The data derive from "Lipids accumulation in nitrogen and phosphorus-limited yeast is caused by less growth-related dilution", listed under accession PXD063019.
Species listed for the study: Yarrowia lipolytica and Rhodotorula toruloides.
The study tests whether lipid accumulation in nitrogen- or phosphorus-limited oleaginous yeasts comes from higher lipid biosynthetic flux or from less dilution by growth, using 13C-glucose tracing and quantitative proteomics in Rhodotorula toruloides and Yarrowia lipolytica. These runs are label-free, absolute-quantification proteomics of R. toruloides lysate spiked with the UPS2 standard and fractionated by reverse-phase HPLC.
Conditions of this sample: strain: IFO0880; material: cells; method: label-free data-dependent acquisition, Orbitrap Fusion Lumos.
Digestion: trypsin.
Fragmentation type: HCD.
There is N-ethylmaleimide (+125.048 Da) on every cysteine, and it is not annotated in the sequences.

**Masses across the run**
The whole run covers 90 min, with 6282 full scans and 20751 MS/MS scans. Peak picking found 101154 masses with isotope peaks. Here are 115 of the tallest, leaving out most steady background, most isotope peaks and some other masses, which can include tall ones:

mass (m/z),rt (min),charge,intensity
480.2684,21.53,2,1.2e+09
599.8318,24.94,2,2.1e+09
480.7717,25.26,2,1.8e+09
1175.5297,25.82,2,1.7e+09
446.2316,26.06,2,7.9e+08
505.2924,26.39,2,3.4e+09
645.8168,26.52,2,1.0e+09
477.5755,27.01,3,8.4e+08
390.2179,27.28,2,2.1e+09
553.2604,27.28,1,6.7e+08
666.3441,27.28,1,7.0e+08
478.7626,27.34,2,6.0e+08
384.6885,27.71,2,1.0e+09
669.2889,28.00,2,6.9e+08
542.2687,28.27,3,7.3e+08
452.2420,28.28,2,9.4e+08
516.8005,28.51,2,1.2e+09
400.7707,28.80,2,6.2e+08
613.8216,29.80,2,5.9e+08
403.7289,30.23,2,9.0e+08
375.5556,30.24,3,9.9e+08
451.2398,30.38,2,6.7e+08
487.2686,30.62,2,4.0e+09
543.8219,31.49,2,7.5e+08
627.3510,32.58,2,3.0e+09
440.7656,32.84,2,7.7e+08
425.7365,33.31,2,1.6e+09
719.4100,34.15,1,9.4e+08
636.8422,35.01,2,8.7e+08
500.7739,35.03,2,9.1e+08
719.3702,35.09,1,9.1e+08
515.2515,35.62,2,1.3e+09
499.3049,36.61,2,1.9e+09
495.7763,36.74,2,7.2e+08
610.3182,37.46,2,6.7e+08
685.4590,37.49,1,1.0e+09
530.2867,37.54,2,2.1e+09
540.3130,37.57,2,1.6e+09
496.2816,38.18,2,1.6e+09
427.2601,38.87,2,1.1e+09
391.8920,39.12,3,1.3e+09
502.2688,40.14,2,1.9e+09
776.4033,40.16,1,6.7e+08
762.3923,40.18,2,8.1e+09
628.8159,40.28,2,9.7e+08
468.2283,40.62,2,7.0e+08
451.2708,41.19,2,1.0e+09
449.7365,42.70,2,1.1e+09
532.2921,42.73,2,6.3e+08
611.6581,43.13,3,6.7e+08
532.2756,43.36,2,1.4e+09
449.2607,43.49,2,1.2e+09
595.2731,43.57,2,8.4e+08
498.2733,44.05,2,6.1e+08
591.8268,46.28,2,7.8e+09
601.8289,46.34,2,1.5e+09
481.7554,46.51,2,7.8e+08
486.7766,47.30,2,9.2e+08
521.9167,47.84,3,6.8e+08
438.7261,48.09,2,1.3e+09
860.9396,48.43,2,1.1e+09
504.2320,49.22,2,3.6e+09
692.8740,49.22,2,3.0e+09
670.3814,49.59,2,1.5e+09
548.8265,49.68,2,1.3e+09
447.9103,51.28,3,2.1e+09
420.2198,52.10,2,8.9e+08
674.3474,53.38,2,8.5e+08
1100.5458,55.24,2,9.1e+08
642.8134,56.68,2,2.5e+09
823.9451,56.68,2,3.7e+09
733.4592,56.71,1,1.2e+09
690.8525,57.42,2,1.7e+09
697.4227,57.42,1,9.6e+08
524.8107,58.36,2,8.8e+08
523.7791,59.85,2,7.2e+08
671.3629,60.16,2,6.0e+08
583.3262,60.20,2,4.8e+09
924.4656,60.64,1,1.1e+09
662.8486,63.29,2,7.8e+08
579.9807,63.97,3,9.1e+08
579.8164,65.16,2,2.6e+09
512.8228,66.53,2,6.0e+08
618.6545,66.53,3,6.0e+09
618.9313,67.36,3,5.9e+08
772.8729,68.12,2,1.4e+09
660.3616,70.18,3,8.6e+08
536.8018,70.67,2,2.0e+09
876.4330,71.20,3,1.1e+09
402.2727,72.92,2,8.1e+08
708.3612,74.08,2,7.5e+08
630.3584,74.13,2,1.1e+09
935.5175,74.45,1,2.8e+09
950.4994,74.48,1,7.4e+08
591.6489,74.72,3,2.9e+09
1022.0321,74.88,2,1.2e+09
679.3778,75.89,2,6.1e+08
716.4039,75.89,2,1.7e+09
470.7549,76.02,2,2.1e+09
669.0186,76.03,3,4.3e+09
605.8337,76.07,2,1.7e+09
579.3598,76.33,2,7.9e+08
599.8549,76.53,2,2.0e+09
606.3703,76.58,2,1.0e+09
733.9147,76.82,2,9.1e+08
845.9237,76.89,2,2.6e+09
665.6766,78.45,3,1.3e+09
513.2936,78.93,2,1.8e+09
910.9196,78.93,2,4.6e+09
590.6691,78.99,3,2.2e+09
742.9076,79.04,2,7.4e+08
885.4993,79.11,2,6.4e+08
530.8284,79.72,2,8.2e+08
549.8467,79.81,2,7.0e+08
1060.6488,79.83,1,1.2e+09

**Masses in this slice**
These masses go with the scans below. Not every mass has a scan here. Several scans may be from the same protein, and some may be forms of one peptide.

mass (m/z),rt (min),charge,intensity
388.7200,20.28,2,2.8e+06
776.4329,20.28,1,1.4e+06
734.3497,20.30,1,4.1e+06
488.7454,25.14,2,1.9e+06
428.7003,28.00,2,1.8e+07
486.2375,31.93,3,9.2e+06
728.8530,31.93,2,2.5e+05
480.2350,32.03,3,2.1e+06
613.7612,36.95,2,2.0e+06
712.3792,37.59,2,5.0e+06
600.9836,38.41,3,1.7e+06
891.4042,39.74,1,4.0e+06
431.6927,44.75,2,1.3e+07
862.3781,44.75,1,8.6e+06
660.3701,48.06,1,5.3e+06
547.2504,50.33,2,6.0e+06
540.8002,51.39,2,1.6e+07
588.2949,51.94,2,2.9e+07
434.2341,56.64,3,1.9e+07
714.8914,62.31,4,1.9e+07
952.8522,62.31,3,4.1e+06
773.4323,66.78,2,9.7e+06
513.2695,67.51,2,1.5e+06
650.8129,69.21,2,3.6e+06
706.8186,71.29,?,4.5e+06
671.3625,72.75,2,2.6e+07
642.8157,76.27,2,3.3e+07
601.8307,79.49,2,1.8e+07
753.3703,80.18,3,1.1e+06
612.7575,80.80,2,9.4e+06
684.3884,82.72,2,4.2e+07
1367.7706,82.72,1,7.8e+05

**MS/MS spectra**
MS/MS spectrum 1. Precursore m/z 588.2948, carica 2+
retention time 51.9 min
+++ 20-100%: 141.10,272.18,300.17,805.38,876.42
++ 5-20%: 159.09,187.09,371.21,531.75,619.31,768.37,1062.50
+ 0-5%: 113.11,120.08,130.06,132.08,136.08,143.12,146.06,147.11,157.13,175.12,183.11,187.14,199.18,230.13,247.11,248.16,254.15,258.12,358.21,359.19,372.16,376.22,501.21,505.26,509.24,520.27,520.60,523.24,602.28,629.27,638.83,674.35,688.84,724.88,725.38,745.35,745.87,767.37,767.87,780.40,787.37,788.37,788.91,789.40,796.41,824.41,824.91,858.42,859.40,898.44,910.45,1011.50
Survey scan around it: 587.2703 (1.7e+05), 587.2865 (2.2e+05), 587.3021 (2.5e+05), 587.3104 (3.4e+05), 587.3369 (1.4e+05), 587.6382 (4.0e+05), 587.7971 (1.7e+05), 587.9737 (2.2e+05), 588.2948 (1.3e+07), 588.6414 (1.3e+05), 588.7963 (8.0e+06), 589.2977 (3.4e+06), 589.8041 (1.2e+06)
Best match: IWAWNEQTK
Probability: 0.99
Also possible: none
Fragment matches: y1 147.11 | imm. W 159.09 | int WA-CO 230.13 | y2 248.16 | int WA 258.12 | a2 272.18 | b2 300.17 | y3-H2O 358.21 | y3-NH3 359.19 | b3 371.21 | y3 376.22 | int AWNE 501.21 | y4 505.26 | y8-NH3^2 523.24 | y8^2 531.75 | y5-NH3 602.28 | y5 619.31 | y6-H2O 787.37 | y6 805.38 | y7-H2O 858.42 | y7-NH3 859.40 | y7 876.42 | y8 1062.50

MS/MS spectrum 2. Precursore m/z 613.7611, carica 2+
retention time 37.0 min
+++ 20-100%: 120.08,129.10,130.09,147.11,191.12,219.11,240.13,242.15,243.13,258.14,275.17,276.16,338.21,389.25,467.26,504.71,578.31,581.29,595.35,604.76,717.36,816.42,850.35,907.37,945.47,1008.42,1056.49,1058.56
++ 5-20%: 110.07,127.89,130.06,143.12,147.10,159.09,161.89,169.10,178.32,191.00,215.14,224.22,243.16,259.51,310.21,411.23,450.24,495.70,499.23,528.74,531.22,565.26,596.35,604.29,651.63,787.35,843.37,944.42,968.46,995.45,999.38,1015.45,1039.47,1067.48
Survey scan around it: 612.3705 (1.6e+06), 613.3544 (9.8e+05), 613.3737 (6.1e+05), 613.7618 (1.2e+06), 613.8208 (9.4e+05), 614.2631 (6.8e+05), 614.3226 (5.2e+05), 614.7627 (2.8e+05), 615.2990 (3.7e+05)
Best match: FATGGCDGM(+15.99)VK
Probability: 0.99
Also possible: none
Fragment matches: imm. F 120.08 | y1-H2O 129.10 | y1-NH3 130.09 | y1 147.11 | a2 191.12 | b2 219.11 | y4 450.24 | y9-H2O^2 495.70 | y9^2 504.71 | y10-H2O^2 531.22 | y5 565.26 | prec-H2O^2 604.76 | y8-CH4SO 843.37 | y7 850.35 | y8 907.37 | y9 1008.42 | y10-CH4SO 1015.45

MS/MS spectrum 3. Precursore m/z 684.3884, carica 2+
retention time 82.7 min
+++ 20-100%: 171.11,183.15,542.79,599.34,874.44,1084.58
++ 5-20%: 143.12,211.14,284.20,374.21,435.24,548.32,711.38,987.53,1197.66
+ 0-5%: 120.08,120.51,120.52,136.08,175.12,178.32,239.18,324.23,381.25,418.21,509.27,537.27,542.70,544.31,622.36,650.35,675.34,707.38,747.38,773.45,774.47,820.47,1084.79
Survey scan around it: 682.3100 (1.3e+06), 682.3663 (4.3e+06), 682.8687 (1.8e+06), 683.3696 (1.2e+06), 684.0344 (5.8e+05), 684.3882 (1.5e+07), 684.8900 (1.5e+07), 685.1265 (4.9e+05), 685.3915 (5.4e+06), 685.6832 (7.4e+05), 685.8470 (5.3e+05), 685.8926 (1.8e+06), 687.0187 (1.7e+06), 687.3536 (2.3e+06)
Best match: AVLPIYYLPYR
Probability: 0.99
Also possible: none
Fragment matches: imm. Y 136.08 | a2 143.12 | b2 171.11 | y1 175.12 | int LP-CO 183.15 | int LP 211.14 | b3 284.20 | int LPI 324.23 | int PIY 374.21 | b4 381.25 | y3-NH3 418.21 | y3 435.24 | int PIYY 537.27 | y8^2 542.79 | y4 548.32 | y9^2 599.34 | int PIYYL 650.35 | y5 711.38 | b7 820.47 | y6 874.44 | y7 987.53 | y8 1084.58 | y9 1197.66

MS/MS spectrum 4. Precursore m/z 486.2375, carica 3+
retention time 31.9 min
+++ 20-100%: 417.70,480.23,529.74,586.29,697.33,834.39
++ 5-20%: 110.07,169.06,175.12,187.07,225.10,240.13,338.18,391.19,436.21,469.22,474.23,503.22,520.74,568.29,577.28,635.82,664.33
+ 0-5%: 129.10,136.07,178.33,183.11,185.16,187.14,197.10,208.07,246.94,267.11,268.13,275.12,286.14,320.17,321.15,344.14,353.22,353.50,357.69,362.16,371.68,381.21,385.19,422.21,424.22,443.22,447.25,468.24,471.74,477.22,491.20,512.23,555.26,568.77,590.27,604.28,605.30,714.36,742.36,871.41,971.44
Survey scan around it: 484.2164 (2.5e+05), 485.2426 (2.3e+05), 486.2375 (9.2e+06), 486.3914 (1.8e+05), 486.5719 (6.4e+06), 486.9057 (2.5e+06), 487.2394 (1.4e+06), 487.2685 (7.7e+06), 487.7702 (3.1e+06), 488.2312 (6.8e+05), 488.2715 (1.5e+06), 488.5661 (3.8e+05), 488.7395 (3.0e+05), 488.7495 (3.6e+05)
Best match: EGVLSHHEVMYR
Probability: 0.99
Also possible: none
Fragment matches: imm. H 110.07 | imm. Y 136.07 | b2-H2O 169.06 | y1 175.12 | b2 187.07 | int SH-CO 197.10 | int SH 225.10 | b3-H2O 268.13 | int HH 275.12 | b3 286.14 | y2-H2O 320.17 | y2-NH3 321.15 | y2 338.18 | int SHH-H2O 344.14 | int SHH 362.16 | b7-H2O^2 371.68 | b4-H2O 381.21 | y9^3 391.19 | y6^2 417.70 | y10^3 424.22 | b8-H2O^2 436.21 | y11^3 443.22 | y3 469.22 | y7-H2O^2 477.22 | prec-H2O^3 480.23 | int SHHE 491.20 | y8-H2O^2 520.74 | y8^2 529.74 | y4 568.29 | y9-H2O^2 577.28 | y9^2 586.29 | b6-H2O 605.30 | y10^2 635.82 | y11^2 664.33 | y5 697.33 | b7-H2O 742.36 | y6 834.39 | b8-H2O 871.41 | y7 971.44

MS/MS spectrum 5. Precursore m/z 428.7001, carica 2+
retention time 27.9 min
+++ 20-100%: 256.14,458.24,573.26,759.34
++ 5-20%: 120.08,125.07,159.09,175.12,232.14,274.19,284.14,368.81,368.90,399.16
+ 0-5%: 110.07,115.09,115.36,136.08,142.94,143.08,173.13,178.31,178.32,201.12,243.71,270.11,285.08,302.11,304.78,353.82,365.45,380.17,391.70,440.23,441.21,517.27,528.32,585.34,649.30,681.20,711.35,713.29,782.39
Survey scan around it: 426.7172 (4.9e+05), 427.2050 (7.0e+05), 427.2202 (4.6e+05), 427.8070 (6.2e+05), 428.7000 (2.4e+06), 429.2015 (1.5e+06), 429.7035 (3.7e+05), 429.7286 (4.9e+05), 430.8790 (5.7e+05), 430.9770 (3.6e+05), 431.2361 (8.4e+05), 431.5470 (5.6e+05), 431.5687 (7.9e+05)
Best match: no reliable match

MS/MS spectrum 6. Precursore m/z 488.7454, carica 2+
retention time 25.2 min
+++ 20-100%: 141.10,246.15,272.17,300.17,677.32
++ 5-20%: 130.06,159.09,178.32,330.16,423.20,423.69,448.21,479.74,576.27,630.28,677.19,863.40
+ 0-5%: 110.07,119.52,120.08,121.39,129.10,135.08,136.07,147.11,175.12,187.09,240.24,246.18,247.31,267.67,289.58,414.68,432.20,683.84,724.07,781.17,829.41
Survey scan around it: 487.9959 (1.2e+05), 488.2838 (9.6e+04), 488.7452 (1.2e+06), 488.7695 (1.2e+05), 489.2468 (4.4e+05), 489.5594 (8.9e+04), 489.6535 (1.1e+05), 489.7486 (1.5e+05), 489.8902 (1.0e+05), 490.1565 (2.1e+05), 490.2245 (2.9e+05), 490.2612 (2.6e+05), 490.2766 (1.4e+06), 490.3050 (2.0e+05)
Best match: IWTQSDAR
Probability: 0.99
Also possible: none
Fragment matches: imm. W 159.09 | y1 175.12 | y2 246.15 | a2 272.17 | b2 300.17 | y6-H2O^2 330.16 | y7-H2O^2 423.20 | y7-NH3^2 423.69 | y7^2 432.20 | y4 448.21 | prec-H2O^2 479.74 | y5 576.27 | y6 677.32 | y7 863.40

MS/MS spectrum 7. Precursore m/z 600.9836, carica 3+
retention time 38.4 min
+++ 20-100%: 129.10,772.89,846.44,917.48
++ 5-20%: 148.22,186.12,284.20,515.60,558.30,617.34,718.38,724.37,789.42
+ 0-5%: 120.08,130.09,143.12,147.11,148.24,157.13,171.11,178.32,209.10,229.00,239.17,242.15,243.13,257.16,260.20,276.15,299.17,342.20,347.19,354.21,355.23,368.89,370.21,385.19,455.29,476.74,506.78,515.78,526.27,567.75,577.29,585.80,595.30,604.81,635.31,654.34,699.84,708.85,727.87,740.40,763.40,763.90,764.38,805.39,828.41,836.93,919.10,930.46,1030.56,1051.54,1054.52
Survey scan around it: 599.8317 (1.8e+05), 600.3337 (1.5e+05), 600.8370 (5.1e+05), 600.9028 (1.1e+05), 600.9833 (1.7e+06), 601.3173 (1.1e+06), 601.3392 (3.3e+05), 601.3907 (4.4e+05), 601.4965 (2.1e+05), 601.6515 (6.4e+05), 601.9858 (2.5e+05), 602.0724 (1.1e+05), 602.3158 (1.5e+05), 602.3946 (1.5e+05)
Best match: AGKPPQRNPDFVFAEK
Probability: 0.99
Also possible: none
Fragment matches: b3-H2O^2 120.08 | y1-H2O 129.10 | y1-NH3 130.09 | y1 147.11 | int GK 186.12 | b3 257.16 | y2 276.15 | y3 347.19 | b4 354.21 | y8^2 476.74 | y13^3 515.60 | y14^3 558.30 | prec-NH3^3 595.30 | b11^2 604.81 | b12^2 654.34 | y12^2 724.37 | b13^2 727.87 | y6 740.40 | b14^2 763.40 | y13-H2O^2 763.90 | y13-NH3^2 764.38 | y13^2 772.89 | y14^2 836.93
Likely co-fragmented peptide: VAIAGATGTVGQR (2+), giving b2 171.11 | b3 284.20 | b4 355.23 | y6 617.34 | y7 718.38 | y8 789.42 | y9 846.44 | y10 917.48 | y11 1030.56

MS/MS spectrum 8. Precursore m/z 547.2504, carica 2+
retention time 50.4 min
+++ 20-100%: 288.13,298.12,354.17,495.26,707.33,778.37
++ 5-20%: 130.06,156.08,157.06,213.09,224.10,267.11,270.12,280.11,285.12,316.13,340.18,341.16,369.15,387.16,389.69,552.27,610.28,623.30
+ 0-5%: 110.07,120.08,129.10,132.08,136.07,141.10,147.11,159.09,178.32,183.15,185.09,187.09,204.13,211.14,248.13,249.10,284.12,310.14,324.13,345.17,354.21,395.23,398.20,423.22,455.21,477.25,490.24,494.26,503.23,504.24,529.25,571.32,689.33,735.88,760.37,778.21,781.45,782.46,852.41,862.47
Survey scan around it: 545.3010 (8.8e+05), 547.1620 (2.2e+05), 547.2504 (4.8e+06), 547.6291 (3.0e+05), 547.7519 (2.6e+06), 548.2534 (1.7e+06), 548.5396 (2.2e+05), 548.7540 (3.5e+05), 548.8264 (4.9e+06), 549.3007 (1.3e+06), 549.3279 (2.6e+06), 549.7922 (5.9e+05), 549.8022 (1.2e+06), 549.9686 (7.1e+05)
Best match: EWAPDPIEH
Probability: 0.99
Also possible: none
Fragment matches: imm. H 110.07 | y1 156.08 | imm. W 159.09 | int PI-CO 183.15 | int PD-CO 185.09 | int PI 211.14 | int PD 213.09 | y4^2 248.13 | y2-H2O 267.11 | int APD 284.12 | y2 285.12 | a2 288.13 | b2-H2O 298.12 | int PDP 310.14 | b2 316.13 | int PIE 340.18 | y6-H2O^2 345.17 | y6^2 354.17 | b3-H2O 369.15 | b3 387.16 | y7^2 389.69 | y3 398.20 | int PDPI 423.22 | int DPIE 455.21 | y4-H2O 477.25 | y4 495.26 | int PDPIE 552.27 | y5 610.28 | y6-H2O 689.33 | y6 707.33 | y7-H2O 760.37 | y7 778.37

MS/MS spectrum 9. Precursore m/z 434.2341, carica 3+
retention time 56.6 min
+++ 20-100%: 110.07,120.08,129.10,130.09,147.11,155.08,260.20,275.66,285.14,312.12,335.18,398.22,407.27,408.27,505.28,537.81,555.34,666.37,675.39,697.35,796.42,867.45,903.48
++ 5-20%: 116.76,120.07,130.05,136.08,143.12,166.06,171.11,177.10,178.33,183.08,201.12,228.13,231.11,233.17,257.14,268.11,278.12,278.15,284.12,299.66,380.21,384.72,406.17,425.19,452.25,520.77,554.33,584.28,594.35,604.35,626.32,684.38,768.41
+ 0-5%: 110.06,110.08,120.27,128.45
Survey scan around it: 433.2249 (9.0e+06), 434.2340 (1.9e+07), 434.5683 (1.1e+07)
Best match: LFHPMAVAVGMK
Probability: 0.99
Also possible: none
Fragment matches: imm. H 110.07 | imm. F 120.08 | y1-H2O 129.10 | y1-NH3 130.09 | int AV-CO 143.12 | y1 147.11 | int AV 171.11 | int AVG 228.13 | a2 233.17 | y2 278.15 | int FH 285.14 | y3 335.18 | b3-H2O 380.21 | b3 398.22 | y9^2 452.25 | y5 505.28 | y10^2 520.77 | y6 604.35 | b5 626.32 | y7 675.39 | b6 697.35 | b7 796.42 | b8 867.45 | y9 903.48

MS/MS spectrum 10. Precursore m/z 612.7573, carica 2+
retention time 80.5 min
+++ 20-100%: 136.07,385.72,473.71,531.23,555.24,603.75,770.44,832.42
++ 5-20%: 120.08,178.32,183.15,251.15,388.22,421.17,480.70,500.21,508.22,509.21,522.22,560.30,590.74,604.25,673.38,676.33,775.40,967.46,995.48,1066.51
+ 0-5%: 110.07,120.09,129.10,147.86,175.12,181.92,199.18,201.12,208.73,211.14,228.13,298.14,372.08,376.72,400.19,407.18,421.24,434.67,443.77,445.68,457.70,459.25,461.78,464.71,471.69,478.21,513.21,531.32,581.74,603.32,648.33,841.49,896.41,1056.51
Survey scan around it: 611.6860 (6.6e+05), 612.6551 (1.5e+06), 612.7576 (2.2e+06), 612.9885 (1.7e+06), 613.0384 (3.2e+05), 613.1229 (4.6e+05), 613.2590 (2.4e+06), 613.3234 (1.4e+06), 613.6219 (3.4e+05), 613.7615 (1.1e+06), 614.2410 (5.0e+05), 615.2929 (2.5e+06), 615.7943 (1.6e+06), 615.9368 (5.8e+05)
Best match: unknown
Several fragments fit a peptide of similar m/z: LHFFMVGYAPLTAPGSK (3+), giving b2 251.15 | y4 388.22 | y5 459.25 | y6 560.30 | b5 676.33 | y8 770.44 | b6 775.40 | b7 832.42 | b8 995.48 | b9 1066.51

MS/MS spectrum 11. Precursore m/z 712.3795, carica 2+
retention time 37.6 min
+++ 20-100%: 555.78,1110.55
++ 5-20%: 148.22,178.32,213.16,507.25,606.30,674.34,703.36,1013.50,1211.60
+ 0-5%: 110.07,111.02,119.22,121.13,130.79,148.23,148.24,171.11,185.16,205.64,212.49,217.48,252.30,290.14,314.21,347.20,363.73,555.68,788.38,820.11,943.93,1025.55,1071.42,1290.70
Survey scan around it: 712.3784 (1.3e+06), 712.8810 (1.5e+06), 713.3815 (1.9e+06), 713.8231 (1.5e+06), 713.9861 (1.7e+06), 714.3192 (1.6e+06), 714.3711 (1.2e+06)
Best match: VLTPPQNPTETAR
Probability: 0.99
Also possible: none
Fragment matches: a2 185.16 | b2 213.16 | b3 314.21 | y3 347.20 | y9^2 507.25 | y10^2 555.78 | y11^2 606.30 | y6 674.34 | prec-H2O^2 703.36 | y7 788.38 | y9 1013.50 | y10 1110.55 | y11 1211.60

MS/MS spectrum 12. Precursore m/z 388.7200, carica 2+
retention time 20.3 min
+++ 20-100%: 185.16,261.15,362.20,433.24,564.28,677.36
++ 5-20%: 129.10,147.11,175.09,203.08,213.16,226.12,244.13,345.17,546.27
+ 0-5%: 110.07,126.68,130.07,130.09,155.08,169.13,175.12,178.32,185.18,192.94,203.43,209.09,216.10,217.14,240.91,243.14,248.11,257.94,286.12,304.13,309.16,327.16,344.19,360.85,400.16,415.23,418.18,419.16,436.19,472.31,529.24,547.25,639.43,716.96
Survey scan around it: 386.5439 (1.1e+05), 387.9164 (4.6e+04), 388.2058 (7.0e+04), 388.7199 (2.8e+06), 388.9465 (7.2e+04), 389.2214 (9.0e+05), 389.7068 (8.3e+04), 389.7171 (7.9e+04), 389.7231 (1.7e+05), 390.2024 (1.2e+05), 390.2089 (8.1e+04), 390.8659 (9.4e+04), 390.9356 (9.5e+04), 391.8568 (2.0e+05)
Best match: VIMATNK
Probability: 0.99
Also possible: none
Fragment matches: y1-H2O 129.10 | y1-NH3 130.09 | y1 147.11 | int MA-CO 175.09 | a2 185.16 | int MA 203.08 | b2 213.16 | int TN 216.10 | y2-H2O 243.14 | y2-NH3 244.13 | y2 261.15 | int MAT-H2O 286.12 | int MAT 304.13 | y3-H2O 344.19 | y3-NH3 345.17 | y3 362.20 | y4-H2O 415.23 | int MATN 418.18 | y4 433.24 | y5-H2O 546.27 | y5-NH3 547.25 | y5 564.28 | y6 677.36

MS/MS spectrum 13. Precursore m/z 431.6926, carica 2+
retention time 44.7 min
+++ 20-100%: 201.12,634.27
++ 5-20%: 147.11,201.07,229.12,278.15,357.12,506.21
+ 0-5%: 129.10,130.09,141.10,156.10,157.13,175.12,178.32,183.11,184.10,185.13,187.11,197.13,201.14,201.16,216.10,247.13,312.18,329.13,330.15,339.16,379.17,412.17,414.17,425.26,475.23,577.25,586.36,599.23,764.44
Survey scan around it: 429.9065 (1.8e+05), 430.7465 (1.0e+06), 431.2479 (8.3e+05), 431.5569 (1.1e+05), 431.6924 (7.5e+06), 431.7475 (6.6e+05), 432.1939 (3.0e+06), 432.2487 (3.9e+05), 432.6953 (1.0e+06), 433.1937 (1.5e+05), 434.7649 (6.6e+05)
Best match: DIGACMK
Probability: 0.99
Also possible: none
Fragment matches: y1-H2O 129.10 | y1-NH3 130.09 | y1 147.11 | a2 201.12 | b2 229.12 | y2 278.15 | b4-H2O 339.16 | int GAC 357.12 | y3 506.21 | y4 577.25 | y5 634.27

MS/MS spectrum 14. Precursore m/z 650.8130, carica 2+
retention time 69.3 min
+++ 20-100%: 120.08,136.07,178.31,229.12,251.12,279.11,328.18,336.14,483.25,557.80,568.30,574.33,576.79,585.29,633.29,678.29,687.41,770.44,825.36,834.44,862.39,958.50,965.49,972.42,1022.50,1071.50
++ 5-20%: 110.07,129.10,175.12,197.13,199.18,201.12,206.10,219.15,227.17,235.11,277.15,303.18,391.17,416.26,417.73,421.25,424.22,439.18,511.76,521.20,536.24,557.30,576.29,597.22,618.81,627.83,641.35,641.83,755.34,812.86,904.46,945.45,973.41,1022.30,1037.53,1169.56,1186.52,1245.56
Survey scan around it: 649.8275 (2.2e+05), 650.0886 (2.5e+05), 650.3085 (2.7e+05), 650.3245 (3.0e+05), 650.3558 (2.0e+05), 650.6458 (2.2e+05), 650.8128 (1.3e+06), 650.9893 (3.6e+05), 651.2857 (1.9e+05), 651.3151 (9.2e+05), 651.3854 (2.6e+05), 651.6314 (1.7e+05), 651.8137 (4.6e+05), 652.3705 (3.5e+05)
Best match: MFGMM(+15.99)LGTLQR
Probability: 0.99
Also possible: none
Fragment matches: imm. F 120.08 | y1 175.12 | a2 251.12 | b2 279.11 | y2 303.18 | b3 336.14 | y3 416.26 | y7^2 417.73 | y8^2 483.25 | y9^2 511.76 | y5-NH3 557.30 | y5 574.33 | y10-H2O^2 576.29 | y10^2 585.29 | prec-CH4SO^2 618.81 | y6 687.41 | y7-CH4SO 770.44 | y7 834.44 | y9-CH4SO 958.50 | y8 965.49 | y9 1022.50 | y10 1169.56

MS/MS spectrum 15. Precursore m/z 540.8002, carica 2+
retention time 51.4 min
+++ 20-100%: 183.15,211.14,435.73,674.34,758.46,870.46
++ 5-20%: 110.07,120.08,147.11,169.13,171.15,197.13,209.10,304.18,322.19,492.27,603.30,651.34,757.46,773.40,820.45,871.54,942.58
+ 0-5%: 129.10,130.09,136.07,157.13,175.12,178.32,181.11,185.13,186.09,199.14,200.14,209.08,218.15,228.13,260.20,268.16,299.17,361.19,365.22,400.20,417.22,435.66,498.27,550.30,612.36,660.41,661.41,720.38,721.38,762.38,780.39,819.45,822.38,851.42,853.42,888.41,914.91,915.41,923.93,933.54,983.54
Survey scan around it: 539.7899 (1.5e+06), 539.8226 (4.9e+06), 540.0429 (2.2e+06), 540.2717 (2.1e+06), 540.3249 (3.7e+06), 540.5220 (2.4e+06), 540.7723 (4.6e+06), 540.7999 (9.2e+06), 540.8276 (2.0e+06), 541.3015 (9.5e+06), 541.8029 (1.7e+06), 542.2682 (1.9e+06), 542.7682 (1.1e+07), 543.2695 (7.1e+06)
Best match: PLPVAWNQR
Probability: 0.99
Also possible: none
Fragment matches: int PV-CO 169.13 | y1 175.12 | a2 183.15 | int PV 197.13 | b2 211.14 | int PVA 268.16 | y3 417.22 | y7^2 435.73 | y8^2 492.27 | y4 603.30 | y5 674.34 | y6 773.40 | y7 870.46 | y8 983.54

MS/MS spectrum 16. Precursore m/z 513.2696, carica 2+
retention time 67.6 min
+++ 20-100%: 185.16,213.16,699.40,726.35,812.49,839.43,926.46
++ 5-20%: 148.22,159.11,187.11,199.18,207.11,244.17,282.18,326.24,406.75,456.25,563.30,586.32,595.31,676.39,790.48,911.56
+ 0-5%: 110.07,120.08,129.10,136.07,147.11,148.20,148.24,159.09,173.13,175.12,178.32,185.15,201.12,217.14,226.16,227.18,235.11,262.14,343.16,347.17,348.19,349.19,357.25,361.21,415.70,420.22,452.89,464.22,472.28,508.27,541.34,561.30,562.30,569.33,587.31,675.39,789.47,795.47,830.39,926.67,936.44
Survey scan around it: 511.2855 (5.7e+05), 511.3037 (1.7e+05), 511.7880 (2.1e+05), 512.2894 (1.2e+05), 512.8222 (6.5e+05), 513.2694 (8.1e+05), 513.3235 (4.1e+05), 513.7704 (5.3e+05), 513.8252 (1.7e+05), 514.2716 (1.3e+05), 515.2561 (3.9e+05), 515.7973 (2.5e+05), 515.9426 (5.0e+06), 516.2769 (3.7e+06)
Best match: VSIMSFVDK
Probability: 0.99
Also possible: none
Fragment matches: imm. F 120.08 | y1-H2O 129.10 | y1 147.11 | a2 159.11 | b2 187.11 | y2 262.14 | b3-H2O 282.18 | y3 361.21 | y7^2 420.22 | y4 508.27 | y5 595.31 | y6 726.35 | y7 839.43 | y8 926.46

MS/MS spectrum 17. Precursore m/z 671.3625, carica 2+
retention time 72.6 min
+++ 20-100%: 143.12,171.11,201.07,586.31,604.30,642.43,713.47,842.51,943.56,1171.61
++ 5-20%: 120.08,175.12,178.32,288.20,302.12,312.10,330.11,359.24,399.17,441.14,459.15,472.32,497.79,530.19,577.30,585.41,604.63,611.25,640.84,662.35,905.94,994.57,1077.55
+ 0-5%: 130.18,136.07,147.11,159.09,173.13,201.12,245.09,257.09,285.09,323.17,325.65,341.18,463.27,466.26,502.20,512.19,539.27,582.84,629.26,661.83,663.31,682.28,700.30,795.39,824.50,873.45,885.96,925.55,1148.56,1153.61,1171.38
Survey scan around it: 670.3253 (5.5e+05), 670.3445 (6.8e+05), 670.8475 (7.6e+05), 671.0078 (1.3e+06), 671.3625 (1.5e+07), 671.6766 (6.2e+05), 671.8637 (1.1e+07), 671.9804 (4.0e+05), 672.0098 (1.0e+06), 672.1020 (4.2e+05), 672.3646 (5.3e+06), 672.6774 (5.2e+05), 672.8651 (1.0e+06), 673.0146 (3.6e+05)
Best match: AVCTEAGLLALR
Probability: 0.99
Also possible: none
Fragment matches: a2 143.12 | b2 171.11 | y1 175.12 | y2 288.20 | int CT-CO 302.12 | int CT-H2O 312.10 | int CT 330.11 | y3 359.24 | b3 399.17 | int CTE-H2O 441.14 | int CTE 459.15 | y4 472.32 | int CTEA 530.19 | y10-H2O^2 577.30 | y5 585.41 | y10^2 586.31 | b5-H2O 611.25 | b5 629.26 | y6 642.43 | prec-H2O^2 662.35 | b6-H2O 682.28 | b6 700.30 | y7 713.47 | y8-H2O 824.50 | y8 842.51 | y9-H2O 925.55 | y9 943.56 | y10-H2O 1153.61 | y10 1171.61

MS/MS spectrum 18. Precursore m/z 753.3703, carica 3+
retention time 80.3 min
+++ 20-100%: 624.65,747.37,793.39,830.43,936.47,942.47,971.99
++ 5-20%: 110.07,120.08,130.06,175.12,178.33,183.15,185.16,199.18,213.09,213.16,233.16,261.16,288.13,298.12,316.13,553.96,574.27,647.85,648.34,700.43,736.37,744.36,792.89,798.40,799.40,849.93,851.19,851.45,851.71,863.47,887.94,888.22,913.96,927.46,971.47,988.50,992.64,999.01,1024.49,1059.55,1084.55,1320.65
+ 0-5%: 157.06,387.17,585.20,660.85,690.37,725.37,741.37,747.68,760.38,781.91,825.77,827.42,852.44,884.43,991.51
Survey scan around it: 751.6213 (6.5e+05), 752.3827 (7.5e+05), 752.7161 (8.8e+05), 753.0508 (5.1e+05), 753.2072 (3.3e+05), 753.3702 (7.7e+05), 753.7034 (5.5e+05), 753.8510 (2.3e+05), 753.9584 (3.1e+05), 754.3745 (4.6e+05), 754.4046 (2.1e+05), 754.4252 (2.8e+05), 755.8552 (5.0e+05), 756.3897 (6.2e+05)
Relative to scan 8, the neutral mass is about 1164.60 Da heavier. Recurring here: that scan's b2 and b3. Moved by the same mass, divided by the ion's charge: scan 8's y4^2 to 830.43 (y14^2 here), y6^2 to 936.47 (y16^2 here), y7^2 to 971.99 (y17^2 here).
Best match: EWAPDPIEHVLSGHTDWIR
Probability: 0.99
Also possible: none
Fragment matches: imm. H 110.07 | y1 175.12 | int VL-CO 185.16 | int PD 213.09 | int VL 213.16 | a2 288.13 | b2-H2O 298.12 | b2 316.13 | b3 387.17 | y16^3 624.65 | y11^2 660.85 | y12^2 725.37 | prec-H2O^3 747.37 | y13^2 781.91 | y6 827.42 | y14^2 830.43 | y7 884.43 | y15^2 887.94 | y16-H2O^2 927.46 | y16^2 936.47 | y8 971.47 | y17^2 971.99 | y9 1084.55

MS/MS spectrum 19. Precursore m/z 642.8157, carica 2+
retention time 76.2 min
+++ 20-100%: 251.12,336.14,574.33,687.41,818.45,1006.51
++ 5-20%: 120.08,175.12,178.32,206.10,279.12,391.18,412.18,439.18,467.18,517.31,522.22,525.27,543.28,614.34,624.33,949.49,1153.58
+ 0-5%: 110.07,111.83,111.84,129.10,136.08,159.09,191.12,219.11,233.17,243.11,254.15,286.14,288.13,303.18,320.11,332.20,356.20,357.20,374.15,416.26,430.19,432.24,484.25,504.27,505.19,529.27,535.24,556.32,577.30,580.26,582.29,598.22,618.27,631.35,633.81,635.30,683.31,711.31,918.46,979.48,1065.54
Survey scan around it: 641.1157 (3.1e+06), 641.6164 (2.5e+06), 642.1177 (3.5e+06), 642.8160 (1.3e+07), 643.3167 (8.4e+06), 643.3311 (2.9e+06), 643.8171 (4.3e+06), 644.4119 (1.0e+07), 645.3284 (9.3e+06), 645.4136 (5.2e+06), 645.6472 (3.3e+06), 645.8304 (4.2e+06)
Compared with scan 14, this peptide measures about 15.99 Da lighter. Recurring here: that scan's b2, b3, y1, y2, y3, y5 and y6. Shifted by that mass, divided by the ion's charge: that scan's y7 to 818.45, y8 to 949.49, y9 to 1006.51, y10 to 1153.58, y10^2 to 577.30.
Best match: MFGMMLGTLQR
Probability: 0.99
Also possible: none
Fragment matches: imm. F 120.08 | y1 175.12 | a2 251.12 | b2 279.12 | y2 303.18 | int GMM 320.11 | b3 336.14 | y3 416.26 | a4 439.18 | b4 467.18 | y4 517.31 | y5-H2O 556.32 | y5 574.33 | y10^2 577.30 | b5 598.22 | prec-H2O^2 633.81 | a6 683.31 | y6 687.41 | b6 711.31 | y7 818.45 | y8 949.49 | y9 1006.51 | y10 1153.58

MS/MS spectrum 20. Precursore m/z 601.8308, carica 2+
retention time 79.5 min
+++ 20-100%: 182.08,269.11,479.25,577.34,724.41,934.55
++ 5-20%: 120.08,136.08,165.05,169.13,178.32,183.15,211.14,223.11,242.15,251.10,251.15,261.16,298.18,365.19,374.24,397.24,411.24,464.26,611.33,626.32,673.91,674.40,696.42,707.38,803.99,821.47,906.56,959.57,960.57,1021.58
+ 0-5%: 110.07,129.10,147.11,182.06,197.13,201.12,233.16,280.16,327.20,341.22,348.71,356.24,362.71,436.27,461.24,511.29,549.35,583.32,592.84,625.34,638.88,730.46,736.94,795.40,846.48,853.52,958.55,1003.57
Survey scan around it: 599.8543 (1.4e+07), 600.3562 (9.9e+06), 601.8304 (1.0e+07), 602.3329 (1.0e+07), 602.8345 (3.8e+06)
Best match: LHNVLFPISY
Probability: 0.99
Also possible: none
Fragment matches: imm. H 110.07 | imm. F 120.08 | imm. Y 136.08 | y1 182.08 | int PI-CO 183.15 | int IS 201.12 | int PI 211.14 | int LF-CO 233.16 | y2-H2O 251.10 | b2 251.15 | int LF 261.16 | y2 269.11 | int PIS-H2O 280.16 | int PIS 298.18 | int NVL 327.20 | b6^2 362.71 | b3 365.19 | b7^2 411.24 | a4 436.27 | y4-H2O 461.24 | b4 464.26 | y4 479.25 | b9^2 511.29 | a5 549.35 | b5 577.34 | y5 626.32 | a6 696.42 | b6-NH3 707.38 | b6 724.41 | b7 821.47 | a8 906.56 | b8 934.55 | b9-H2O 1003.57 | b9 1021.58

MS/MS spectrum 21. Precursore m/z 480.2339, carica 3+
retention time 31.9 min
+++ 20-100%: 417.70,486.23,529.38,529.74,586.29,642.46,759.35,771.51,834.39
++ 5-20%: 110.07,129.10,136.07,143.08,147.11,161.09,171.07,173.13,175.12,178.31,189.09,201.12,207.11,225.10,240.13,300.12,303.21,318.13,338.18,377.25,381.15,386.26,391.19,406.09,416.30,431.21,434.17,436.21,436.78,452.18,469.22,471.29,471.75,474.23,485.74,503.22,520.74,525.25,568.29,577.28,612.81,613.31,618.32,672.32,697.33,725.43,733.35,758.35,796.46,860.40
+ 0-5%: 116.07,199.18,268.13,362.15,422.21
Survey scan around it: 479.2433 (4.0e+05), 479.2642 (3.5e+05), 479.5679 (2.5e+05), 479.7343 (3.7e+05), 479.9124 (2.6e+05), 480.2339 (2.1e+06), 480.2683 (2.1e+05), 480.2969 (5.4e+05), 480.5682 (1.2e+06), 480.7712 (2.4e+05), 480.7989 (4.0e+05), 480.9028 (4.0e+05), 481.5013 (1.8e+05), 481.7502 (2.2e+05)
Against scan 4, the neutral mass is about 18.01 Da lighter. The peaks in common include scan 4's y3, y4, y5, y6, y6^2, y8^2, y9^2 and y9^3. Moved by the same mass: that scan's b3 to 268.13.
Best match: (-18.01)-EGVLSHHEVMYR
Probability: 0.70
Also possible: none
Fragment matches: imm. H 110.07 | imm. Y 136.07 | int LS-CO 173.13 | y1 175.12 | int LS 201.12 | int SH 225.10 | a3 240.13 | b3 268.13 | y2 338.18 | int SHH 362.15 | y9^3 391.19 | y6^2 417.70 | b8^2 436.21 | y3 469.22 | prec-H2O^3 474.23 | b9^2 485.74 | y7^2 486.23 | y8-H2O^2 520.74 | y8^2 529.74 | y4 568.29 | y9-H2O^2 577.28 | y9^2 586.29 | y5 697.33 | y6 834.39

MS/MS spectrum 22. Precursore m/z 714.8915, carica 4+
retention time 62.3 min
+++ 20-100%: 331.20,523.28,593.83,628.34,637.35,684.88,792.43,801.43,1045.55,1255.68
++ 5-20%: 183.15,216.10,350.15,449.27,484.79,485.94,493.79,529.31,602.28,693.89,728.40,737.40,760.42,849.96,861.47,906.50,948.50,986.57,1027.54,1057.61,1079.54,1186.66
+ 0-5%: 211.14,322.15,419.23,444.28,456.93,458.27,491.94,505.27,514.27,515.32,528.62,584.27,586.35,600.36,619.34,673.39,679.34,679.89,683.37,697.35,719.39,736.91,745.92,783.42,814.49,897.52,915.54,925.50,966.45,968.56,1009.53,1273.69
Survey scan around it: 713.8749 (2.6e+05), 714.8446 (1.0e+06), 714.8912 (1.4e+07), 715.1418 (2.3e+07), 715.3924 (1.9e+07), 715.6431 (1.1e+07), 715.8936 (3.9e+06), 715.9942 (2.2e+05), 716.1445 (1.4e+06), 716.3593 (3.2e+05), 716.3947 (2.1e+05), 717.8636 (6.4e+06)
Best match: LIHHVLTTAAESLSQPLPSTSSAAIPSK
Probability: 0.99
Also possible: none
Fragment matches: int PL-CO 183.15 | int PL 211.14 | int SQ 216.10 | y3 331.20 | y4 444.28 | b8-H2O^2 449.27 | b8^2 458.27 | b9-H2O^2 484.79 | b14^3 491.94 | b9^2 493.79 | y11-H2O^2 514.27 | y5 515.32 | y11^2 523.28 | b10^2 529.31 | y6 586.35 | b11^2 593.83 | b5 600.36 | y13-H2O^2 619.34 | y13^2 628.34 | b12^2 637.35 | y7 673.39 | y14-H2O^2 683.37 | b13-H2O^2 684.88 | b13^2 693.89 | b14-H2O^2 728.40 | b14^2 737.40 | y8 760.42 | y16-H2O^2 783.42 | y16^2 792.43 | b15^2 801.43 | b7 814.49 | b16^2 849.96 | y9 861.47 | b17^2 906.50 | b8 915.54 | y10 948.50 | b9-H2O 968.56 | b9 986.57 | y11-H2O 1027.54 | y11 1045.55 | b10 1057.61 | b11 1186.66 | y13 1255.68 | b12 1273.69

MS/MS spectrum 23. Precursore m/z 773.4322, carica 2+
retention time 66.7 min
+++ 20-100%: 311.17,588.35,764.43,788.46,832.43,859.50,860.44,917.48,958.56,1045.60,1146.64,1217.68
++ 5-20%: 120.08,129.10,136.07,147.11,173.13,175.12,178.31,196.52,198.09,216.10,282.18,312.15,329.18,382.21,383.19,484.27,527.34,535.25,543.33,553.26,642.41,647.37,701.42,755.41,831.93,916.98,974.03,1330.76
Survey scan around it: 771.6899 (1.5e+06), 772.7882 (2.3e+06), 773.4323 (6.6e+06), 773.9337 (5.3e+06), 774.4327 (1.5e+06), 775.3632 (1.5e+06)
Best match: QSLATSVASLGGTVVR
Probability: 0.99
Also possible: none
Fragment matches: y1 175.12 | b2-H2O 198.09 | b2 216.10 | b3-H2O 311.17 | b3-NH3 312.15 | b3 329.18 | b4-H2O 382.21 | b4-NH3 383.19 | y6 588.35 | y7 701.42 | prec-H2O^2 764.43 | y8 788.46 | y9 859.50 | y10 958.56 | y11 1045.60 | y12 1146.64 | y13 1217.68 | y14 1330.76

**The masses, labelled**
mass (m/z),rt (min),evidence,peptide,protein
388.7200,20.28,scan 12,VIMATNK,26S proteasome regulatory subunit 4 homolog (A0A2S9ZWU1)
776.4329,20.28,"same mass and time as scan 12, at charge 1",VIMATNK,26S proteasome regulatory subunit 4 homolog (A0A2S9ZWU1)
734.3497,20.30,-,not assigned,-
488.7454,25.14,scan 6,IWTQSDAR,Protein transporter SEC13 (A0A0K3CKP6)
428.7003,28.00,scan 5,not assigned,-
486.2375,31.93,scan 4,EGVLSHHEVMYR,serine--tRNA ligase (A0A061B197)
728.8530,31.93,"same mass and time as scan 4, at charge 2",EGVLSHHEVMYR,serine--tRNA ligase (A0A061B197)
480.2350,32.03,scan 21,(-18.01)-EGVLSHHEVMYR (uncertain),"serine--tRNA ligase (A0A061B197), if the peptide is right"
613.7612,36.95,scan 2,FATGGCDGM(+15.99)VK,Protein transporter SEC13 (A0A0K3CKP6)
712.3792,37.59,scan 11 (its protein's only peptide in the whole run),VLTPPQNPTETAR,Uncharacterized protein (A0A0K3C5S7) (rests on one peptide)
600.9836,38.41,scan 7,AGKPPQRNPDFVFAEK,FGENESH: predicted gene_10.142 protein (A0A0K3CIG3)
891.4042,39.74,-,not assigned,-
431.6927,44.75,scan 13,DIGACMK,serine--tRNA ligase (A0A061B197)
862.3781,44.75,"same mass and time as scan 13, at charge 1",DIGACMK,serine--tRNA ligase (A0A061B197)
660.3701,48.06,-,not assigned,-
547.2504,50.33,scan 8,EWAPDPIEH,Protein transporter SEC13 (A0A0K3CKP6)
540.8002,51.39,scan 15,PLPVAWNQR,FGENESH: predicted gene_10.142 protein (A0A0K3CIG3)
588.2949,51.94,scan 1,IWAWNEQTK,Protein transporter SEC13 (A0A0K3CKP6)
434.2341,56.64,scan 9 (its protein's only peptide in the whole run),LFHPMAVAVGMK,BY PROTMAP: gi|472583032|gb|EMS20694.1| C-4 methylsterol oxidase [Rhodosporidium toruloides NP11] gi|647396633|emb|CDR39072.1| RHTO0S04e00650g1_1 [Rhodosporidium toruloides] (A0A0K3CJL0) (rests on one peptide)
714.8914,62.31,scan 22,LIHHVLTTAAESLSQPLPSTSSAAIPSK,N-acetyltransferase domain-containing protein (A0A0K3CGH0)
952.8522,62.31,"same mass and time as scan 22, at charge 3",LIHHVLTTAAESLSQPLPSTSSAAIPSK,N-acetyltransferase domain-containing protein (A0A0K3CGH0)
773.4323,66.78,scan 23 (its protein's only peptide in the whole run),QSLATSVASLGGTVVR,Proteophosphoglycan ppg4 (A0A2S9ZY70) (rests on one peptide)
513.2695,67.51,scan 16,VSIMSFVDK,26S proteasome regulatory subunit 4 homolog (A0A2S9ZWU1)
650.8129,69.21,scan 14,MFGMM(+15.99)LGTLQR,BY PROTMAP: gi|472587327|gb|EMS24826.1| Pinin/SDK/MemA protein domain containing protein [Rhodosporidium toruloides NP11] gi|647401254|emb|CDR47375.1| RHTO0S14e02696g1_1 [Rhodosporidium toruloides] (A0A0K3CAA4)
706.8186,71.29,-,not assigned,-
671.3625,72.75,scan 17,AVCTEAGLLALR,26S proteasome regulatory subunit 4 homolog (A0A2S9ZWU1)
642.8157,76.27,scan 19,MFGMMLGTLQR,BY PROTMAP: gi|472587327|gb|EMS24826.1| Pinin/SDK/MemA protein domain containing protein [Rhodosporidium toruloides NP11] gi|647401254|emb|CDR47375.1| RHTO0S14e02696g1_1 [Rhodosporidium toruloides] (A0A0K3CAA4)
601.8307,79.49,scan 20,LHNVLFPISY,N-acetyltransferase domain-containing protein (A0A0K3CGH0)
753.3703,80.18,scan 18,EWAPDPIEHVLSGHTDWIR,Protein transporter SEC13 (A0A0K3CKP6)
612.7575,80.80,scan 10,not assigned,-
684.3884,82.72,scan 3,AVLPIYYLPYR,BY PROTMAP: gi|472587327|gb|EMS24826.1| Pinin/SDK/MemA protein domain containing protein [Rhodosporidium toruloides NP11] gi|647401254|emb|CDR47375.1| RHTO0S14e02696g1_1 [Rhodosporidium toruloides] (A0A0K3CAA4)
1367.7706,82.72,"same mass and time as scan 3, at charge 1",AVLPIYYLPYR,BY PROTMAP: gi|472587327|gb|EMS24826.1| Pinin/SDK/MemA protein domain containing protein [Rhodosporidium toruloides NP11] gi|647401254|emb|CDR47375.1| RHTO0S14e02696g1_1 [Rhodosporidium toruloides] (A0A0K3CAA4)

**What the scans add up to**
- Scans 1, 2, 6, 8 and 18: 5 peptides of Protein transporter SEC13 (FGENESH: predicted gene_9.227, A0A0K3CKP6). These scans cover residues 193-231 and 257-264 of its 336 residues.
- Scans 3, 14 and 19: 2 peptides of BY PROTMAP: gi|472587327|gb|EMS24826.1| Pinin/SDK/MemA protein domain containing protein [Rhodosporidium toruloides NP11] gi|647401254|emb|CDR47375.1| RHTO0S14e02696g1_1 [Rhodosporidium toruloides] (FGENESH: predicted gene_2.612, A0A0K3CAA4). These scans cover residues 149-159 and 274-284 of its 452 residues.
- Scans 4 and 13: 2 peptides of serine--tRNA ligase (RHTO0S_05e07316g, A0A061B197). These scans cover residues 63-69 and 164-175 of its 477 residues. Scan 21 may belong here too.
- Scans 7 and 15: 2 peptides of FGENESH: predicted gene_10.142 protein (FGENESH: predicted gene_10.142, A0A0K3CIG3). These scans cover residues 16-24 and 176-191 of its 314 residues.
- Scans 12, 16 and 17: 3 peptides of 26S proteasome regulatory subunit 4 homolog (AAT19DRAFT_11458, A0A2S9ZWU1). These scans cover residues 112-120, 306-312 and 376-387 of its 535 residues.
- Scans 20 and 22: 2 peptides of N-acetyltransferase domain-containing protein (FGENESH: predicted gene_6.470, A0A0K3CGH0). These scans cover residues 47-56 and 149-176 of its 393 residues.